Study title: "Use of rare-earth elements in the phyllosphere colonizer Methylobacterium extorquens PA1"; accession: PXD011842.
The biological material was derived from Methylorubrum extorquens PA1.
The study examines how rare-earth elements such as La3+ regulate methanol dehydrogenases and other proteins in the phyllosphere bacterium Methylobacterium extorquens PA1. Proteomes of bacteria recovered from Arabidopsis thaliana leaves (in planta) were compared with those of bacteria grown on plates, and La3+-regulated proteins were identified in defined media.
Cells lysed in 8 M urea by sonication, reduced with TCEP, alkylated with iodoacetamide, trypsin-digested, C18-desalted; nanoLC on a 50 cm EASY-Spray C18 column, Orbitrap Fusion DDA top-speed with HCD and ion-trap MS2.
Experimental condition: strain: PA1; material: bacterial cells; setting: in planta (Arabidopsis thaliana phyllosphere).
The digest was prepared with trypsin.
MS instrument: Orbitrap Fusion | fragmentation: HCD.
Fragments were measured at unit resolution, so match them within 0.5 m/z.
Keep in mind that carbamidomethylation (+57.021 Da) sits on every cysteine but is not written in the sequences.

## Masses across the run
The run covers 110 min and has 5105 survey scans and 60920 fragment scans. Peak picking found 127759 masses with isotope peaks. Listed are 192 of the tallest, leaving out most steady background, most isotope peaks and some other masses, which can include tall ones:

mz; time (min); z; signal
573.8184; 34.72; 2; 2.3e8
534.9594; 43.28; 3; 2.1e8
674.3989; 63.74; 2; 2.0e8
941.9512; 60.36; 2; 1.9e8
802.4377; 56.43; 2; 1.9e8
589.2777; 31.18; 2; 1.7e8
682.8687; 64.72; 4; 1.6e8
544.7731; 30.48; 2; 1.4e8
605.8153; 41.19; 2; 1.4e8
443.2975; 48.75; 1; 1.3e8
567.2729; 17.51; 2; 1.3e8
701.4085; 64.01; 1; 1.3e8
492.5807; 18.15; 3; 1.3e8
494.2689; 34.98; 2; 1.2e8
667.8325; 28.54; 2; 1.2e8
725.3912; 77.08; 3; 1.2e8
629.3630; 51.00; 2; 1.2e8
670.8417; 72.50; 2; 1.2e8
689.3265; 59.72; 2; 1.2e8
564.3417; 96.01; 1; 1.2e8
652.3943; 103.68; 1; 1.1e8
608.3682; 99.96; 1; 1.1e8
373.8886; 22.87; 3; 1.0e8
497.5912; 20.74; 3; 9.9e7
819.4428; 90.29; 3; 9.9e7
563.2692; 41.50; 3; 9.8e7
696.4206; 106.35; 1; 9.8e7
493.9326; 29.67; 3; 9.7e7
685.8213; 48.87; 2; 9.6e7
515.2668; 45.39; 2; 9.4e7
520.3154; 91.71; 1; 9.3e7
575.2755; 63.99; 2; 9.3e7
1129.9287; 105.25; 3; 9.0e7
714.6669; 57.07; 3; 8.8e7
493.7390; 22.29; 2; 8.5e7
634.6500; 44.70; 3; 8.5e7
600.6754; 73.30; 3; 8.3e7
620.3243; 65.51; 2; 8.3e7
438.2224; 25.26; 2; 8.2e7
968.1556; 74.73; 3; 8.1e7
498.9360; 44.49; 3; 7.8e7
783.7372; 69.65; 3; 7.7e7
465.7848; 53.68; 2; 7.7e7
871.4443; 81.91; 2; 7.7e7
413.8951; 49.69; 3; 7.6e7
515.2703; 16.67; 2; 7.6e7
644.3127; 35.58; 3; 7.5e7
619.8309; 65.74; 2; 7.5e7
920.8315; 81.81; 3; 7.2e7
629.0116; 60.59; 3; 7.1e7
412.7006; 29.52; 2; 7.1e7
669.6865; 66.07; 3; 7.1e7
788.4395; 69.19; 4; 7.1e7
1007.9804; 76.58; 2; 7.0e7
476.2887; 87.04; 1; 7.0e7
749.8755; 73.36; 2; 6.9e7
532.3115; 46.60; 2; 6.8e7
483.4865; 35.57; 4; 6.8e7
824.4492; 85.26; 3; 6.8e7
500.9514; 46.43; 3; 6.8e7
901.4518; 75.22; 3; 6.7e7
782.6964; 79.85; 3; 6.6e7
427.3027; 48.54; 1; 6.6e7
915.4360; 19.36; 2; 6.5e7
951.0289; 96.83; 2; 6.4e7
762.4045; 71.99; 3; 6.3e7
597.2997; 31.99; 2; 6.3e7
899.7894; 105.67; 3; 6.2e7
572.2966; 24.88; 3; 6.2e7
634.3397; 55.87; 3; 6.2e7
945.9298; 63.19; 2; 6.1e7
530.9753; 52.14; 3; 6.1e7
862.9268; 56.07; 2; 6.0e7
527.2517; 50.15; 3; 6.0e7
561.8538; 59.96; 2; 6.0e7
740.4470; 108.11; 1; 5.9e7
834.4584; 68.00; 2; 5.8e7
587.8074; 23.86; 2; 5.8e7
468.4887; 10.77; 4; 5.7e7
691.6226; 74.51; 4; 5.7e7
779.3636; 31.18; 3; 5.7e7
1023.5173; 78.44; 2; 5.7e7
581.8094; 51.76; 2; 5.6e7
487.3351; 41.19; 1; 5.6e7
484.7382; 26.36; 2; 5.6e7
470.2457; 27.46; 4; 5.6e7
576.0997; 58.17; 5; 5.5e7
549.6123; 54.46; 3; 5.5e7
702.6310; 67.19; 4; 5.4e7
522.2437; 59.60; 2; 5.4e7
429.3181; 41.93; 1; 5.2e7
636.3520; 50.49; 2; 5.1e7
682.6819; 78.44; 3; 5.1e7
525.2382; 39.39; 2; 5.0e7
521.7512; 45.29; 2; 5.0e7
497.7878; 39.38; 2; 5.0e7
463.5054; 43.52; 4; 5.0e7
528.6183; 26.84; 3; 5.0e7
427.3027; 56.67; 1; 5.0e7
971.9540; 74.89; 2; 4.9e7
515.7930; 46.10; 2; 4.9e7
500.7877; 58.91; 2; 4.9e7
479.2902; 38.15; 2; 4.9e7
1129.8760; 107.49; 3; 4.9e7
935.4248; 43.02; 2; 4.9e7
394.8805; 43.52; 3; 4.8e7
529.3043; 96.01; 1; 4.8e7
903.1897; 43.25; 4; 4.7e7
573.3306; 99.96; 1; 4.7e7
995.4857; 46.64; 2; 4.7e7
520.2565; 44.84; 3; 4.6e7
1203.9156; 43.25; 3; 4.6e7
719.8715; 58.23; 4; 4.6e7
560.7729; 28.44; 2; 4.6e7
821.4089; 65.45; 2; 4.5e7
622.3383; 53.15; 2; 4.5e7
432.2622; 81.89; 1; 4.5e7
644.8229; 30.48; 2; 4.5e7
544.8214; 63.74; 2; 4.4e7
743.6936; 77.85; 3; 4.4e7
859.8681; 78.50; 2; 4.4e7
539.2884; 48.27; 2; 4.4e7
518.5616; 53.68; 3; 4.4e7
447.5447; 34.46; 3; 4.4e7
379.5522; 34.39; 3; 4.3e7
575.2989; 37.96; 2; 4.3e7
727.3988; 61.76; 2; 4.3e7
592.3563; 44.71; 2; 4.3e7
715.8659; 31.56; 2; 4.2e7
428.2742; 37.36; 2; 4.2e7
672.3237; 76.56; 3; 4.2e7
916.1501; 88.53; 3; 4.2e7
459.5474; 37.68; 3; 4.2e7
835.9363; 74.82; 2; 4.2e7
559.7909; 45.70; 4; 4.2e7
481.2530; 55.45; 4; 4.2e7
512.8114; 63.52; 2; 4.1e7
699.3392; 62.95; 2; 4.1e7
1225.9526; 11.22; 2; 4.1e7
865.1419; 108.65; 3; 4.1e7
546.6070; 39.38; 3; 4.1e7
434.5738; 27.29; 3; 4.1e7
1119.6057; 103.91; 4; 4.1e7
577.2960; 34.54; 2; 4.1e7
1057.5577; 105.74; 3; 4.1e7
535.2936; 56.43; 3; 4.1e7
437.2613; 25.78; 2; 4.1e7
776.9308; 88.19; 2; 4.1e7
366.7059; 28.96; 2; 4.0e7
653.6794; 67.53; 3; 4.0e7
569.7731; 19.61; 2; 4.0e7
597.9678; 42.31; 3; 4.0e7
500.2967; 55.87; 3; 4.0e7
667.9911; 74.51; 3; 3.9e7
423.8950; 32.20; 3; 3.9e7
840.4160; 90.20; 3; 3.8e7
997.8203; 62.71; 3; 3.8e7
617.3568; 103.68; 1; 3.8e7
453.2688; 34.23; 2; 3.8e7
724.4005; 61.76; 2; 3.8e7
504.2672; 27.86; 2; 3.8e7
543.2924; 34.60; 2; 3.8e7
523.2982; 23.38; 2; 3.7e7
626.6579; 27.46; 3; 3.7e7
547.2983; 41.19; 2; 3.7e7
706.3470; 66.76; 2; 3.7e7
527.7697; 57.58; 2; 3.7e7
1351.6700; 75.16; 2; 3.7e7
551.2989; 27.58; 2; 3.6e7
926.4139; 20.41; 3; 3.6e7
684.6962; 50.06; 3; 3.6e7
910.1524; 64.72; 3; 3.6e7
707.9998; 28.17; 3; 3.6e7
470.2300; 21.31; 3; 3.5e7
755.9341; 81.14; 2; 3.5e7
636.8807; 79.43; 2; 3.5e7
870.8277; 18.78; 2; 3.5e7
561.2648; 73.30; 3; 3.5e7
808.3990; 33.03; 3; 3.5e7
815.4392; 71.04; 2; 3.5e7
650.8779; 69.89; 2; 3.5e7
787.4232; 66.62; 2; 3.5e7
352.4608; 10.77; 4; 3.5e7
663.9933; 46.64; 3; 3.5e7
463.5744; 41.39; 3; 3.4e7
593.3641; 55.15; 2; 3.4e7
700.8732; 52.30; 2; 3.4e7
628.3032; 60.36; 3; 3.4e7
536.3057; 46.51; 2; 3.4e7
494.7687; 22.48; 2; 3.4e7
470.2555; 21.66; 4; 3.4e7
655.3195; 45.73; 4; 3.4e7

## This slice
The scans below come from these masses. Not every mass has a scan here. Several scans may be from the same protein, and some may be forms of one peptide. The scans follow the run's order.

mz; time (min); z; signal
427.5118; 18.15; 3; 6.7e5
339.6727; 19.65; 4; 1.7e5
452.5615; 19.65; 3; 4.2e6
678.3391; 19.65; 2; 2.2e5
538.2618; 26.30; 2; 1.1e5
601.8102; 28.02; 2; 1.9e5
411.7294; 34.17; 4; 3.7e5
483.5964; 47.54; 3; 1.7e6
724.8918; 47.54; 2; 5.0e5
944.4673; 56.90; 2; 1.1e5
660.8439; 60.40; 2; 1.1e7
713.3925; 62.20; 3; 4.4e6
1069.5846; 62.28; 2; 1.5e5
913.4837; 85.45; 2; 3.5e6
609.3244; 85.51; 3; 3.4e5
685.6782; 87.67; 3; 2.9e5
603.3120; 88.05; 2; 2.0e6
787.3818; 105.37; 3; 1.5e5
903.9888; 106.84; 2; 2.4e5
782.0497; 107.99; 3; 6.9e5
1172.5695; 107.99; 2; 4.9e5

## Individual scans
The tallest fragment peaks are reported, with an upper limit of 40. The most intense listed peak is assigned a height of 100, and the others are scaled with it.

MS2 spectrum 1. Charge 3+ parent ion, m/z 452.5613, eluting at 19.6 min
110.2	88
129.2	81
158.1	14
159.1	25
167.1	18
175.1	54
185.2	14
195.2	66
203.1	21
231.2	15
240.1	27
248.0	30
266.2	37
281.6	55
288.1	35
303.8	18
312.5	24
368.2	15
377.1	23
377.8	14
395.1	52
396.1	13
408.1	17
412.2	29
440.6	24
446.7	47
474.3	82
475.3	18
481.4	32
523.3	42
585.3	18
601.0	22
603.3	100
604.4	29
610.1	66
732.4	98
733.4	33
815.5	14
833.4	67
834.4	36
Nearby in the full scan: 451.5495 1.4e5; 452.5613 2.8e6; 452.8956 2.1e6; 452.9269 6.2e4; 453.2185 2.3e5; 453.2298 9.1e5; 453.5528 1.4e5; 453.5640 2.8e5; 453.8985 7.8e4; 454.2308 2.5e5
Ions assigned: [(175.1, "y1"), (288.1, "y2"), (474.3, "y3"), (603.3, "y4"), (732.4, "y5"), (833.4, "y6"), (481.4, "y7++"), (610.1, "y10++"), (195.2, "b2"), (266.2, "b3"), (395.1, "b4"), (523.3, "b5"), (312.5, "b6++"), (158.1, "y1-NH3"), (585.3, "y4-H2O"), (601.0, "y10-H2O++"), (303.8, "b6-H2O++"), (368.2, "b7-H2O++"), (167.1, "a2"), (377.1, "b7++ or b4-H2O"), (446.7, "p-H2O+++"), (159.1, "Imm-W"), (396.1, "b4 isotope"), (475.3, "y3 isotope"), (604.4, "y4 isotope"), (733.4, "y5 isotope"), (834.4, "y6 isotope")]
Matches:
1) HGAEKTEEWLR	0.99
Source protein: Iron ABC transporter substrate-binding protein (BK022_05470, A0A1S1PBS0, Methylorubrum extorquens)

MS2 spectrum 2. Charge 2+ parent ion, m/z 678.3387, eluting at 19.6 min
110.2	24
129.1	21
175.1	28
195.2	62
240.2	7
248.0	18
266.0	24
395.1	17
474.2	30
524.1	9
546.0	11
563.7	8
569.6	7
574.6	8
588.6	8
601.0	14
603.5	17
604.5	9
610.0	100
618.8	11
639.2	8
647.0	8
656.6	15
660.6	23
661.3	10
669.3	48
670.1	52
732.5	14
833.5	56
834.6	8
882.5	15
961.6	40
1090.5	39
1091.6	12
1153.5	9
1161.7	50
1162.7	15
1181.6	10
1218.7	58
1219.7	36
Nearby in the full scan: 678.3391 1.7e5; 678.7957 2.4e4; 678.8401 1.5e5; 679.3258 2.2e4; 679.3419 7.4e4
The same neutral mass as scan 1, in a different charge state and at about the same time. Shared peaks include scan 1's b3, b4, y1, y3, y4, y5, y6 and y10++.
Ions assigned: [(175.1, "y1"), (474.2, "y3"), (603.5, "y4"), (732.5, "y5"), (833.5, "y6"), (961.6, "y7"), (1090.5, "y8"), (546.0, "y8++"), (1161.7, "y9"), (1218.7, "y10"), (610.0, "y10++"), (195.2, "b2"), (266.0, "b3"), (395.1, "b4"), (882.5, "b8"), (1181.6, "b10"), (601.0, "y10-H2O++"), (669.3, "p-H2O++"), (834.6, "y6 isotope"), (1091.6, "y8 isotope"), (1162.7, "y9 isotope"), (1219.7, "y10 isotope")]
Matches:
1) HGAEKTEEWLR	0.99
Source protein: Iron ABC transporter substrate-binding protein (BK022_05470, A0A1S1PBS0, Methylorubrum extorquens)

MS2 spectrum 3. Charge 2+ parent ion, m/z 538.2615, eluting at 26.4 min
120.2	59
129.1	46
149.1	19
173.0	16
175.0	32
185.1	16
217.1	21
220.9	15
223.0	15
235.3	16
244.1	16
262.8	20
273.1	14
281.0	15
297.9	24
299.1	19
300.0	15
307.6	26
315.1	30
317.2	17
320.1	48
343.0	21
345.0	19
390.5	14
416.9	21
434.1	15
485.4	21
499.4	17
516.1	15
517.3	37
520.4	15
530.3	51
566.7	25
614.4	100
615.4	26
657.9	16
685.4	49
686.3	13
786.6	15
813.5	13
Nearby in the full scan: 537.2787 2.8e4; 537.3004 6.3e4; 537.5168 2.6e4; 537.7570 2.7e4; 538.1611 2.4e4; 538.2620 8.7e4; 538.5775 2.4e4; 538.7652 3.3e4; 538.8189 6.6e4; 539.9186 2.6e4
Ions assigned: [(175.0, "y1"), (317.2, "y3"), (517.3, "y5"), (614.4, "y6"), (685.4, "y7"), (813.5, "y9"), (320.1, "b3"), (235.3, "a2"), (615.4, "y6 isotope"), (686.3, "y7 isotope")]
Matches:
1) FDGAAPAEAAR	0.99
Source protein: SDR family NAD(P)-dependent oxidoreductase (KEC54_10655, A0AAX3WK37, Methylorubrum extorquens)

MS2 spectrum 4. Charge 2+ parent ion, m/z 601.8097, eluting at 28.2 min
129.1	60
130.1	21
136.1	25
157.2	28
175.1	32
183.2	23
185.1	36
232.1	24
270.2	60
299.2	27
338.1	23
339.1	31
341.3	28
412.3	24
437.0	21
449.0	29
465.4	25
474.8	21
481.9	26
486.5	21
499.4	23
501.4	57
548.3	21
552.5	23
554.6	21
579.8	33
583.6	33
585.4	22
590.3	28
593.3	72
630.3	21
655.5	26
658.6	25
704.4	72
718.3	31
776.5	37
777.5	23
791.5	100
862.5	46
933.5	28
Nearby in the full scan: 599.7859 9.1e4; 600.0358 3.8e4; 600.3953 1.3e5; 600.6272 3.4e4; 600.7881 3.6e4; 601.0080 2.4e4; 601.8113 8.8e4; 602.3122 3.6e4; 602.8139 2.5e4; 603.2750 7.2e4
Ions assigned: [(175.1, "y1"), (232.1, "y2"), (548.3, "y5"), (704.4, "y7"), (791.5, "y8"), (862.5, "y9"), (933.5, "y10"), (157.2, "b2"), (270.2, "b3"), (341.3, "b4"), (412.3, "b5"), (499.4, "b6"), (655.5, "b8"), (630.3, "y6-NH3"), (129.1, "a2"), (593.3, "p-H2O++")]
Matches:
1) GVIAASGVNSDGR	0.99
Source protein: SDR family NAD(P)-dependent oxidoreductase (KEC54_10655, A0AAX3WK37, Methylorubrum extorquens)

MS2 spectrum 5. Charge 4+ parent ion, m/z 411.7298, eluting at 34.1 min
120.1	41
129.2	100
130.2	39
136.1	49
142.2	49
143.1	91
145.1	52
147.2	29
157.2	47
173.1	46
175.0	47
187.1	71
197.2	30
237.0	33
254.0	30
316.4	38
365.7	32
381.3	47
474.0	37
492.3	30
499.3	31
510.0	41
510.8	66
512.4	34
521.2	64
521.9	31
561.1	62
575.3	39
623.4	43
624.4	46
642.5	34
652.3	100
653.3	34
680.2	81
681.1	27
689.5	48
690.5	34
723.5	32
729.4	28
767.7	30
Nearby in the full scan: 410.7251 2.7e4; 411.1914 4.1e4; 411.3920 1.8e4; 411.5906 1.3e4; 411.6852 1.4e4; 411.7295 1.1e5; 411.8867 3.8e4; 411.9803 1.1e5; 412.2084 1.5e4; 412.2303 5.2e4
Ions assigned: none made
Matches: unassigned

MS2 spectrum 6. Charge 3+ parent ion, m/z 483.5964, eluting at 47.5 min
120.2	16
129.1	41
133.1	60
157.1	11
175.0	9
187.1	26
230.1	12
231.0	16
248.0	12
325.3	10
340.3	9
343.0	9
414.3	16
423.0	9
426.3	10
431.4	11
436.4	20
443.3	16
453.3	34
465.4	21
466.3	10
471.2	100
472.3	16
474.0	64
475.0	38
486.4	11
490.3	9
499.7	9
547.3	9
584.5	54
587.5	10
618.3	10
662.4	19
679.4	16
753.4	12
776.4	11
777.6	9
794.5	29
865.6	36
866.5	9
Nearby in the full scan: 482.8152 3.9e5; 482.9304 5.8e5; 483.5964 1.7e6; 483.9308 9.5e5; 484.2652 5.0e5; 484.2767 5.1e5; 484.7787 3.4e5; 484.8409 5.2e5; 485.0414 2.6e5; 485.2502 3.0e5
Ions assigned: [(133.1, "y1"), (248.0, "y2"), (679.4, "y6"), (794.5, "y7"), (865.6, "y8"), (471.2, "b5"), (584.5, "b6"), (499.7, "b10++"), (230.1, "y2-H2O"), (231.0, "y2-NH3"), (662.4, "y6-NH3"), (453.3, "b5-H2O"), (443.3, "a5"), (340.3, "b4-H2O or y6++"), (120.2, "Imm-F"), (472.3, "b5 isotope"), (866.5, "y8 isotope")]
Matches:
1) KAASLLADKVGFDN	0.99
Source protein: Iron ABC transporter substrate-binding protein (BK022_05470, A0A1S1PBS0, Methylorubrum extorquens)

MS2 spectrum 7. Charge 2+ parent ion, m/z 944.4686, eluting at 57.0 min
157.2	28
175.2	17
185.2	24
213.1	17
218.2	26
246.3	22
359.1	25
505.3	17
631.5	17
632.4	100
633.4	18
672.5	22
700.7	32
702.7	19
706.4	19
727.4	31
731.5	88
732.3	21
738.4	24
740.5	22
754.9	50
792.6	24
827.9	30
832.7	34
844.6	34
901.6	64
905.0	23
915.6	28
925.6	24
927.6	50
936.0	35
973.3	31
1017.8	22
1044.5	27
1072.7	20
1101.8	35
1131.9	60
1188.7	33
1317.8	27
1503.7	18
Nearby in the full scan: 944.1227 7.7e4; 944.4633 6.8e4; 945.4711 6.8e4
Ions assigned: [(175.2, "y1"), (632.4, "y6"), (731.5, "y7"), (844.6, "y8"), (915.6, "y9"), (1101.8, "y11"), (1188.7, "y12"), (1317.8, "y13"), (1503.7, "y15"), (185.2, "b2"), (1044.5, "b11"), (672.5, "a7"), (157.2, "a2 or y1-H2O"), (936.0, "p-H2O++"), (633.4, "y6 isotope")]
Matches:
1) ALAEGEESDAAIVGTAVER	0.99
Source protein: SDR family NAD(P)-dependent oxidoreductase (KEC54_10655, A0AAX3WK37, Methylorubrum extorquens)

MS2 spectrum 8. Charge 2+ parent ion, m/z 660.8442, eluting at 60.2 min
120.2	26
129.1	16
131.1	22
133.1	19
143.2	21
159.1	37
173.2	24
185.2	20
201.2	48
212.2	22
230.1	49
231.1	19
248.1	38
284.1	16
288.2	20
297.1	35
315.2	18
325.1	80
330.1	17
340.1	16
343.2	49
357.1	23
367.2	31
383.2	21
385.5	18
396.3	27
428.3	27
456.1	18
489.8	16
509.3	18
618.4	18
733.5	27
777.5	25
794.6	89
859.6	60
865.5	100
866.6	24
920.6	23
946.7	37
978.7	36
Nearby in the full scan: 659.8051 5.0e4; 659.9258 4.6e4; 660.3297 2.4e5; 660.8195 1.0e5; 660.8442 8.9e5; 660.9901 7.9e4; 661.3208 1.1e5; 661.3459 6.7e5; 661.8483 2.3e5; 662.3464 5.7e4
Compared with scan 6, the neutral mass is about 128.09 Da lighter. The peaks in common include scan 6's y1, y2, y7 and y8. Shifted by that mass: scan 6's b5 to 343.2 (b4 here).
Ions assigned: [(133.1, "y1"), (248.1, "y2"), (340.1, "y6++"), (794.6, "y7"), (865.5, "y8"), (978.7, "y9"), (489.8, "y9++"), (143.2, "b2"), (230.1, "b3"), (343.2, "b4"), (212.2, "b3-H2O"), (325.1, "b4-H2O"), (509.3, "b6-H2O"), (315.2, "a4"), (428.3, "a5"), (120.2, "Imm-F"), (866.6, "y8 isotope")]
Matches:
1) AASLLADKVGFDN	0.99
Source protein: Iron ABC transporter substrate-binding protein (BK022_05470, A0A1S1PBS0, Methylorubrum extorquens)

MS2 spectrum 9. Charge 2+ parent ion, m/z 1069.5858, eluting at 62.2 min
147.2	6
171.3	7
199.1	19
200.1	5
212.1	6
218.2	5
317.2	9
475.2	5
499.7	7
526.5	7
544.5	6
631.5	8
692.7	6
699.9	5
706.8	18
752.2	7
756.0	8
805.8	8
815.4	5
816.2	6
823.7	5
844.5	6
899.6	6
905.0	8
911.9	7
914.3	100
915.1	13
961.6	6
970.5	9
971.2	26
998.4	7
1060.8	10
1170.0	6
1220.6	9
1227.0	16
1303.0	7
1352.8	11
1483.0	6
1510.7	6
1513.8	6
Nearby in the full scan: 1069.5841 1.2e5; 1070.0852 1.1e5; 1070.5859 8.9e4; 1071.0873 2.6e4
Ions assigned: [(147.2, "y1"), (218.2, "y2"), (317.2, "y3"), (544.5, "y6"), (631.5, "y7"), (844.5, "y9"), (1352.8, "y15"), (914.3, "y19++"), (970.5, "y20++"), (199.1, "b2"), (526.5, "y6-H2O"), (1220.6, "y13-H2O"), (905.0, "y19-H2O++"), (171.3, "a2"), (815.4, "a8"), (1060.8, "p-H2O++")]
Matches:
1) VVLPTFEGGGTHVNVSGAVVAK	0.90
Source protein: Iron ABC transporter substrate-binding protein (BK022_05470, A0A1S1PBS0, Methylorubrum extorquens)

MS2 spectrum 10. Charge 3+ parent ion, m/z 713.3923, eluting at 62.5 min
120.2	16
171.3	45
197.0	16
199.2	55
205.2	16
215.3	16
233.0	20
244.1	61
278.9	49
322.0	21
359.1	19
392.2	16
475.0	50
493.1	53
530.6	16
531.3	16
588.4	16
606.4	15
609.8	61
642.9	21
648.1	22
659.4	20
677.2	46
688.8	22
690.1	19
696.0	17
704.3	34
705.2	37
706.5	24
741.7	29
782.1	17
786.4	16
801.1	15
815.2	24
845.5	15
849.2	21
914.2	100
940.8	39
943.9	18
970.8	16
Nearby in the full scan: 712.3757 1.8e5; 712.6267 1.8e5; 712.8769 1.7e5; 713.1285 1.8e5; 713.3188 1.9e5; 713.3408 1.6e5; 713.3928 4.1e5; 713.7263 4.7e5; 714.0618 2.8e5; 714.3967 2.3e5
The same neutral mass as scan 9, in a different charge state and at about the same time. Shared peaks include scan 9's b2, y19++ and y20++.
Ions assigned: [(244.1, "y5++"), (677.2, "y15++"), (741.7, "y16++"), (815.2, "y17++"), (914.2, "y19++"), (609.8, "y19+++"), (970.8, "y20++"), (199.2, "b2"), (786.4, "b7"), (705.2, "b14++"), (696.0, "b14-H2O++"), (171.3, "a2"), (120.2, "Imm-F")]
Matches:
1) VVLPTFEGGGTHVNVSGAVVAK	0.90
Source protein: Iron ABC transporter substrate-binding protein (BK022_05470, A0A1S1PBS0, Methylorubrum extorquens)

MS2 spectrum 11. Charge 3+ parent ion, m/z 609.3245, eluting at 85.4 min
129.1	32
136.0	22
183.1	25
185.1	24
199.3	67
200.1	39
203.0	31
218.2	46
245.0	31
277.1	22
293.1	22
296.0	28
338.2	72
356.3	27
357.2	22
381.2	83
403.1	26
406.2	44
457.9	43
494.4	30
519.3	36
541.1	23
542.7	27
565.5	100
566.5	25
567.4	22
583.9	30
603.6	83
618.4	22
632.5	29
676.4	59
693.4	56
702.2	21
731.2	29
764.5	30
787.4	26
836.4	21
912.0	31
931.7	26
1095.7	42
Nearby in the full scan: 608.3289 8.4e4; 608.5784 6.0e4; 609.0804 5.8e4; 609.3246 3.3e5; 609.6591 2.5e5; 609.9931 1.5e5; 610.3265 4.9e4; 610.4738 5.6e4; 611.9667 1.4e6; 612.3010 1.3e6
Ions assigned: [(218.2, "y2"), (381.2, "y3"), (494.4, "y4"), (565.5, "y5"), (693.4, "y6"), (764.5, "y7"), (1095.7, "y10"), (356.3, "b3"), (519.3, "b4"), (632.5, "b5"), (129.1, "y1-H2O"), (338.2, "b3-H2O"), (199.3, "a2"), (603.6, "p-H2O+++"), (136.0, "Imm-Y"), (566.5, "y5 isotope")]
Matches:
1) LLEYLVSDEAQALYAK	0.99
Source protein: Iron ABC transporter substrate-binding protein (BK022_05470, A0A1S1PBS0, Methylorubrum extorquens)

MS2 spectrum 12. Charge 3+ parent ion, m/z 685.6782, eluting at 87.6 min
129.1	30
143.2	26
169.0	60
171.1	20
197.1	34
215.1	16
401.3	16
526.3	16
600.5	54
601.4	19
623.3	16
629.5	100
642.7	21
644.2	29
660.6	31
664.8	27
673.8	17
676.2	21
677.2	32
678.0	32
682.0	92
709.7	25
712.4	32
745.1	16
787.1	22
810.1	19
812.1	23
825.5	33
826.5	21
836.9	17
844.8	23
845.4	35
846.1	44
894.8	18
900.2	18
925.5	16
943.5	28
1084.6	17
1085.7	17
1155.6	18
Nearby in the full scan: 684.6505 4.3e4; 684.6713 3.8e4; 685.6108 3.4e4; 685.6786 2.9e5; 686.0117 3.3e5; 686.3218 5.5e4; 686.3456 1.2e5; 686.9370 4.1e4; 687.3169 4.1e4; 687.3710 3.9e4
Ions assigned: [(526.3, "y4"), (712.4, "y6"), (825.5, "y7"), (1084.6, "y9"), (1155.6, "y10"), (644.2, "y11++"), (709.7, "y12++"), (745.1, "y13++"), (844.8, "y15++"), (894.8, "y16++"), (629.5, "y17+++"), (171.1, "b2"), (900.2, "b9"), (143.2, "a2"), (623.3, "y5-H2O or y17-H2O+++"), (826.5, "y7 isotope")]
Matches:
1) AVPVAEAMMACVLADHTLR	0.99
Source protein: Chorismate synthase (aroC, A9W6U7, Methylorubrum extorquens)

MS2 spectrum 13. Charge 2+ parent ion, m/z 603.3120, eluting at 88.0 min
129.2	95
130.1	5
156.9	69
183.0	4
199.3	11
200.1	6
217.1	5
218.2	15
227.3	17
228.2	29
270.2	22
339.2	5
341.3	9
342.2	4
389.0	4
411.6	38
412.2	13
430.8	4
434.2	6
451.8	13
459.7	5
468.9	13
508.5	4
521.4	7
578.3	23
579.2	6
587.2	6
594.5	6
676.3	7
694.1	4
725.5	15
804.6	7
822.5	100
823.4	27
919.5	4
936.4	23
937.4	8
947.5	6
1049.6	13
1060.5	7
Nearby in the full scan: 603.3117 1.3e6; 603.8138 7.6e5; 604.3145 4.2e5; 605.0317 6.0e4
Ions assigned: none made
Matches: unassigned

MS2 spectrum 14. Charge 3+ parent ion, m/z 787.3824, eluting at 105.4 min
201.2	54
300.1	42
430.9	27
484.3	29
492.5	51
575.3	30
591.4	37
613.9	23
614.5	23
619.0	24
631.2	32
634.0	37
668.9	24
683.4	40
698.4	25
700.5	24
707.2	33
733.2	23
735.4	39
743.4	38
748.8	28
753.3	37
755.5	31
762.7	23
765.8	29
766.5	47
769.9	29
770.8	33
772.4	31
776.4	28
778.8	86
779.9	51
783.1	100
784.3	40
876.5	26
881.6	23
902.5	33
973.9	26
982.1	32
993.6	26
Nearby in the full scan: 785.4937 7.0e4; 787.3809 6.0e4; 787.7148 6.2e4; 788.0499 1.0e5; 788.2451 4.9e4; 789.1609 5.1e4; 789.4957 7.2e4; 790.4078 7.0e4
Ions assigned: [(492.5, "y4"), (591.4, "y5"), (881.6, "y15++"), (300.1, "b3"), (876.5, "b16-H2O++"), (201.2, "a2")]
Matches:
1) DIAADLCEIGLANSYYVGLM[Oxidation]R	0.60
2) something else	0.40
Source protein: Iron ABC transporter substrate-binding protein (BK022_05470, A0A1S1PBS0, Methylorubrum extorquens), if the peptide is right

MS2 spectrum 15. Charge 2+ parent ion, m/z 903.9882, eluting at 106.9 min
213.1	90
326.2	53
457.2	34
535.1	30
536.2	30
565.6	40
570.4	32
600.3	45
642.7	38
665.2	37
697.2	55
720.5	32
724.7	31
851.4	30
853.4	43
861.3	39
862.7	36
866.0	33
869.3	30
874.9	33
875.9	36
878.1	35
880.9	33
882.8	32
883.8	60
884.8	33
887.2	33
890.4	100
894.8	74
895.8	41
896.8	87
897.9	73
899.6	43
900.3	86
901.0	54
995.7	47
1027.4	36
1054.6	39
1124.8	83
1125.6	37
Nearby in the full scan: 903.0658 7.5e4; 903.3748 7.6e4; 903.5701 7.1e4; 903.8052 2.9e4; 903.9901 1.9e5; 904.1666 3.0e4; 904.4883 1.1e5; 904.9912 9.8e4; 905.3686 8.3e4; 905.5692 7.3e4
Ions assigned: [(1027.4, "y9"), (1124.8, "y10"), (213.1, "b2"), (326.2, "b3"), (894.8, "p-H2O++"), (1125.6, "y10 isotope")]
Matches:
1) VLLLDEPFSALDAFTR	0.90
Source protein: ABC transporter ATP-binding protein (KEC54_01415, A0AAX3WFJ8, Methylorubrum extorquens)

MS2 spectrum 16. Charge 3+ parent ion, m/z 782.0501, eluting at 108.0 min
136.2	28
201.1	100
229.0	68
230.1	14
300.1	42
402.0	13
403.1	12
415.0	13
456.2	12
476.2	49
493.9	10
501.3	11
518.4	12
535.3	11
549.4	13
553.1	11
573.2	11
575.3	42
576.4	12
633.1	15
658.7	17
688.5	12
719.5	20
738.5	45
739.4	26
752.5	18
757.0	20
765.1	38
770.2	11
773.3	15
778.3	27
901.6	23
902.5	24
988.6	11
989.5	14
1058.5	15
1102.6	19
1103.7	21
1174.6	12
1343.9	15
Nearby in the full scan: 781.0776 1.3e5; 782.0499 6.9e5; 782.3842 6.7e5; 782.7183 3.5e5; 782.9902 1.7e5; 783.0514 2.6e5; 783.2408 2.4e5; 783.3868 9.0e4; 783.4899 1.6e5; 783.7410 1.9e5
Ions assigned: [(476.2, "y4"), (575.3, "y5"), (738.5, "y6"), (901.6, "y7"), (988.6, "y8"), (1102.6, "y9"), (1343.9, "y12"), (229.0, "b2"), (300.1, "b3"), (501.3, "b9++"), (201.1, "a2"), (1058.5, "b10 or y19++"), (136.2, "Imm-Y"), (576.4, "y5 isotope"), (739.4, "y6 isotope")]
Matches:
1) DIAADLCEIGLANSYYVGLMR	0.99
Source protein: Iron ABC transporter substrate-binding protein (BK022_05470, A0A1S1PBS0, Methylorubrum extorquens)

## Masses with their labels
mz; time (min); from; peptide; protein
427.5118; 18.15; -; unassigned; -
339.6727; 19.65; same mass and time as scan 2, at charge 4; HGAEKTEEWLR; Iron ABC transporter substrate-binding protein (A0A1S1PBS0)
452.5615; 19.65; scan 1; HGAEKTEEWLR; Iron ABC transporter substrate-binding protein (A0A1S1PBS0)
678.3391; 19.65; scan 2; HGAEKTEEWLR; Iron ABC transporter substrate-binding protein (A0A1S1PBS0)
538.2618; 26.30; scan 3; FDGAAPAEAAR; SDR family NAD(P)-dependent oxidoreductase (A0AAX3WK37)
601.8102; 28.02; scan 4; GVIAASGVNSDGR; SDR family NAD(P)-dependent oxidoreductase (A0AAX3WK37)
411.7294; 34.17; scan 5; unassigned; -
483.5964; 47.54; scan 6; KAASLLADKVGFDN; Iron ABC transporter substrate-binding protein (A0A1S1PBS0)
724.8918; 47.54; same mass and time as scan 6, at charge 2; KAASLLADKVGFDN; Iron ABC transporter substrate-binding protein (A0A1S1PBS0)
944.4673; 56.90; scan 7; ALAEGEESDAAIVGTAVER; SDR family NAD(P)-dependent oxidoreductase (A0AAX3WK37)
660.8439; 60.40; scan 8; AASLLADKVGFDN; Iron ABC transporter substrate-binding protein (A0A1S1PBS0)
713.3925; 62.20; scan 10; VVLPTFEGGGTHVNVSGAVVAK; Iron ABC transporter substrate-binding protein (A0A1S1PBS0)
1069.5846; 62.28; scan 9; VVLPTFEGGGTHVNVSGAVVAK; Iron ABC transporter substrate-binding protein (A0A1S1PBS0)
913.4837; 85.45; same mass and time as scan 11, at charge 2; LLEYLVSDEAQALYAK; Iron ABC transporter substrate-binding protein (A0A1S1PBS0)
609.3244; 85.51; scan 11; LLEYLVSDEAQALYAK; Iron ABC transporter substrate-binding protein (A0A1S1PBS0)
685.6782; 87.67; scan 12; AVPVAEAMMACVLADHTLR; aroC
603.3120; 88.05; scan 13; unassigned; -
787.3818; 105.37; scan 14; DIAADLCEIGLANSYYVGLM[Oxidation]R (uncertain); Iron ABC transporter substrate-binding protein (A0A1S1PBS0), if the peptide is right
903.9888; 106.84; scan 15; VLLLDEPFSALDAFTR; ABC transporter ATP-binding protein (A0AAX3WFJ8)
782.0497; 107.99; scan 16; DIAADLCEIGLANSYYVGLMR; Iron ABC transporter substrate-binding protein (A0A1S1PBS0)
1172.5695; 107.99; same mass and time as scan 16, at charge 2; DIAADLCEIGLANSYYVGLMR; Iron ABC transporter substrate-binding protein (A0A1S1PBS0)

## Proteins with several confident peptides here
- Scans 1, 2, 6, 8, 9, 10, 11 and 16: 6 peptides of Iron ABC transporter substrate-binding protein (BK022_05470, A0A1S1PBS0, Methylorubrum extorquens). These scans cover residues 176-186, 206-226, 243-264, 275-290 and 328-341 of its 341 residues. Scan 14 may belong here too.
- Scans 3, 4 and 7: 3 peptides of SDR family NAD(P)-dependent oxidoreductase (KEC54_10655, A0AAX3WK37, Methylorubrum extorquens). These scans cover residues 262-274, 464-474 and 506-524 of its 2468 residues.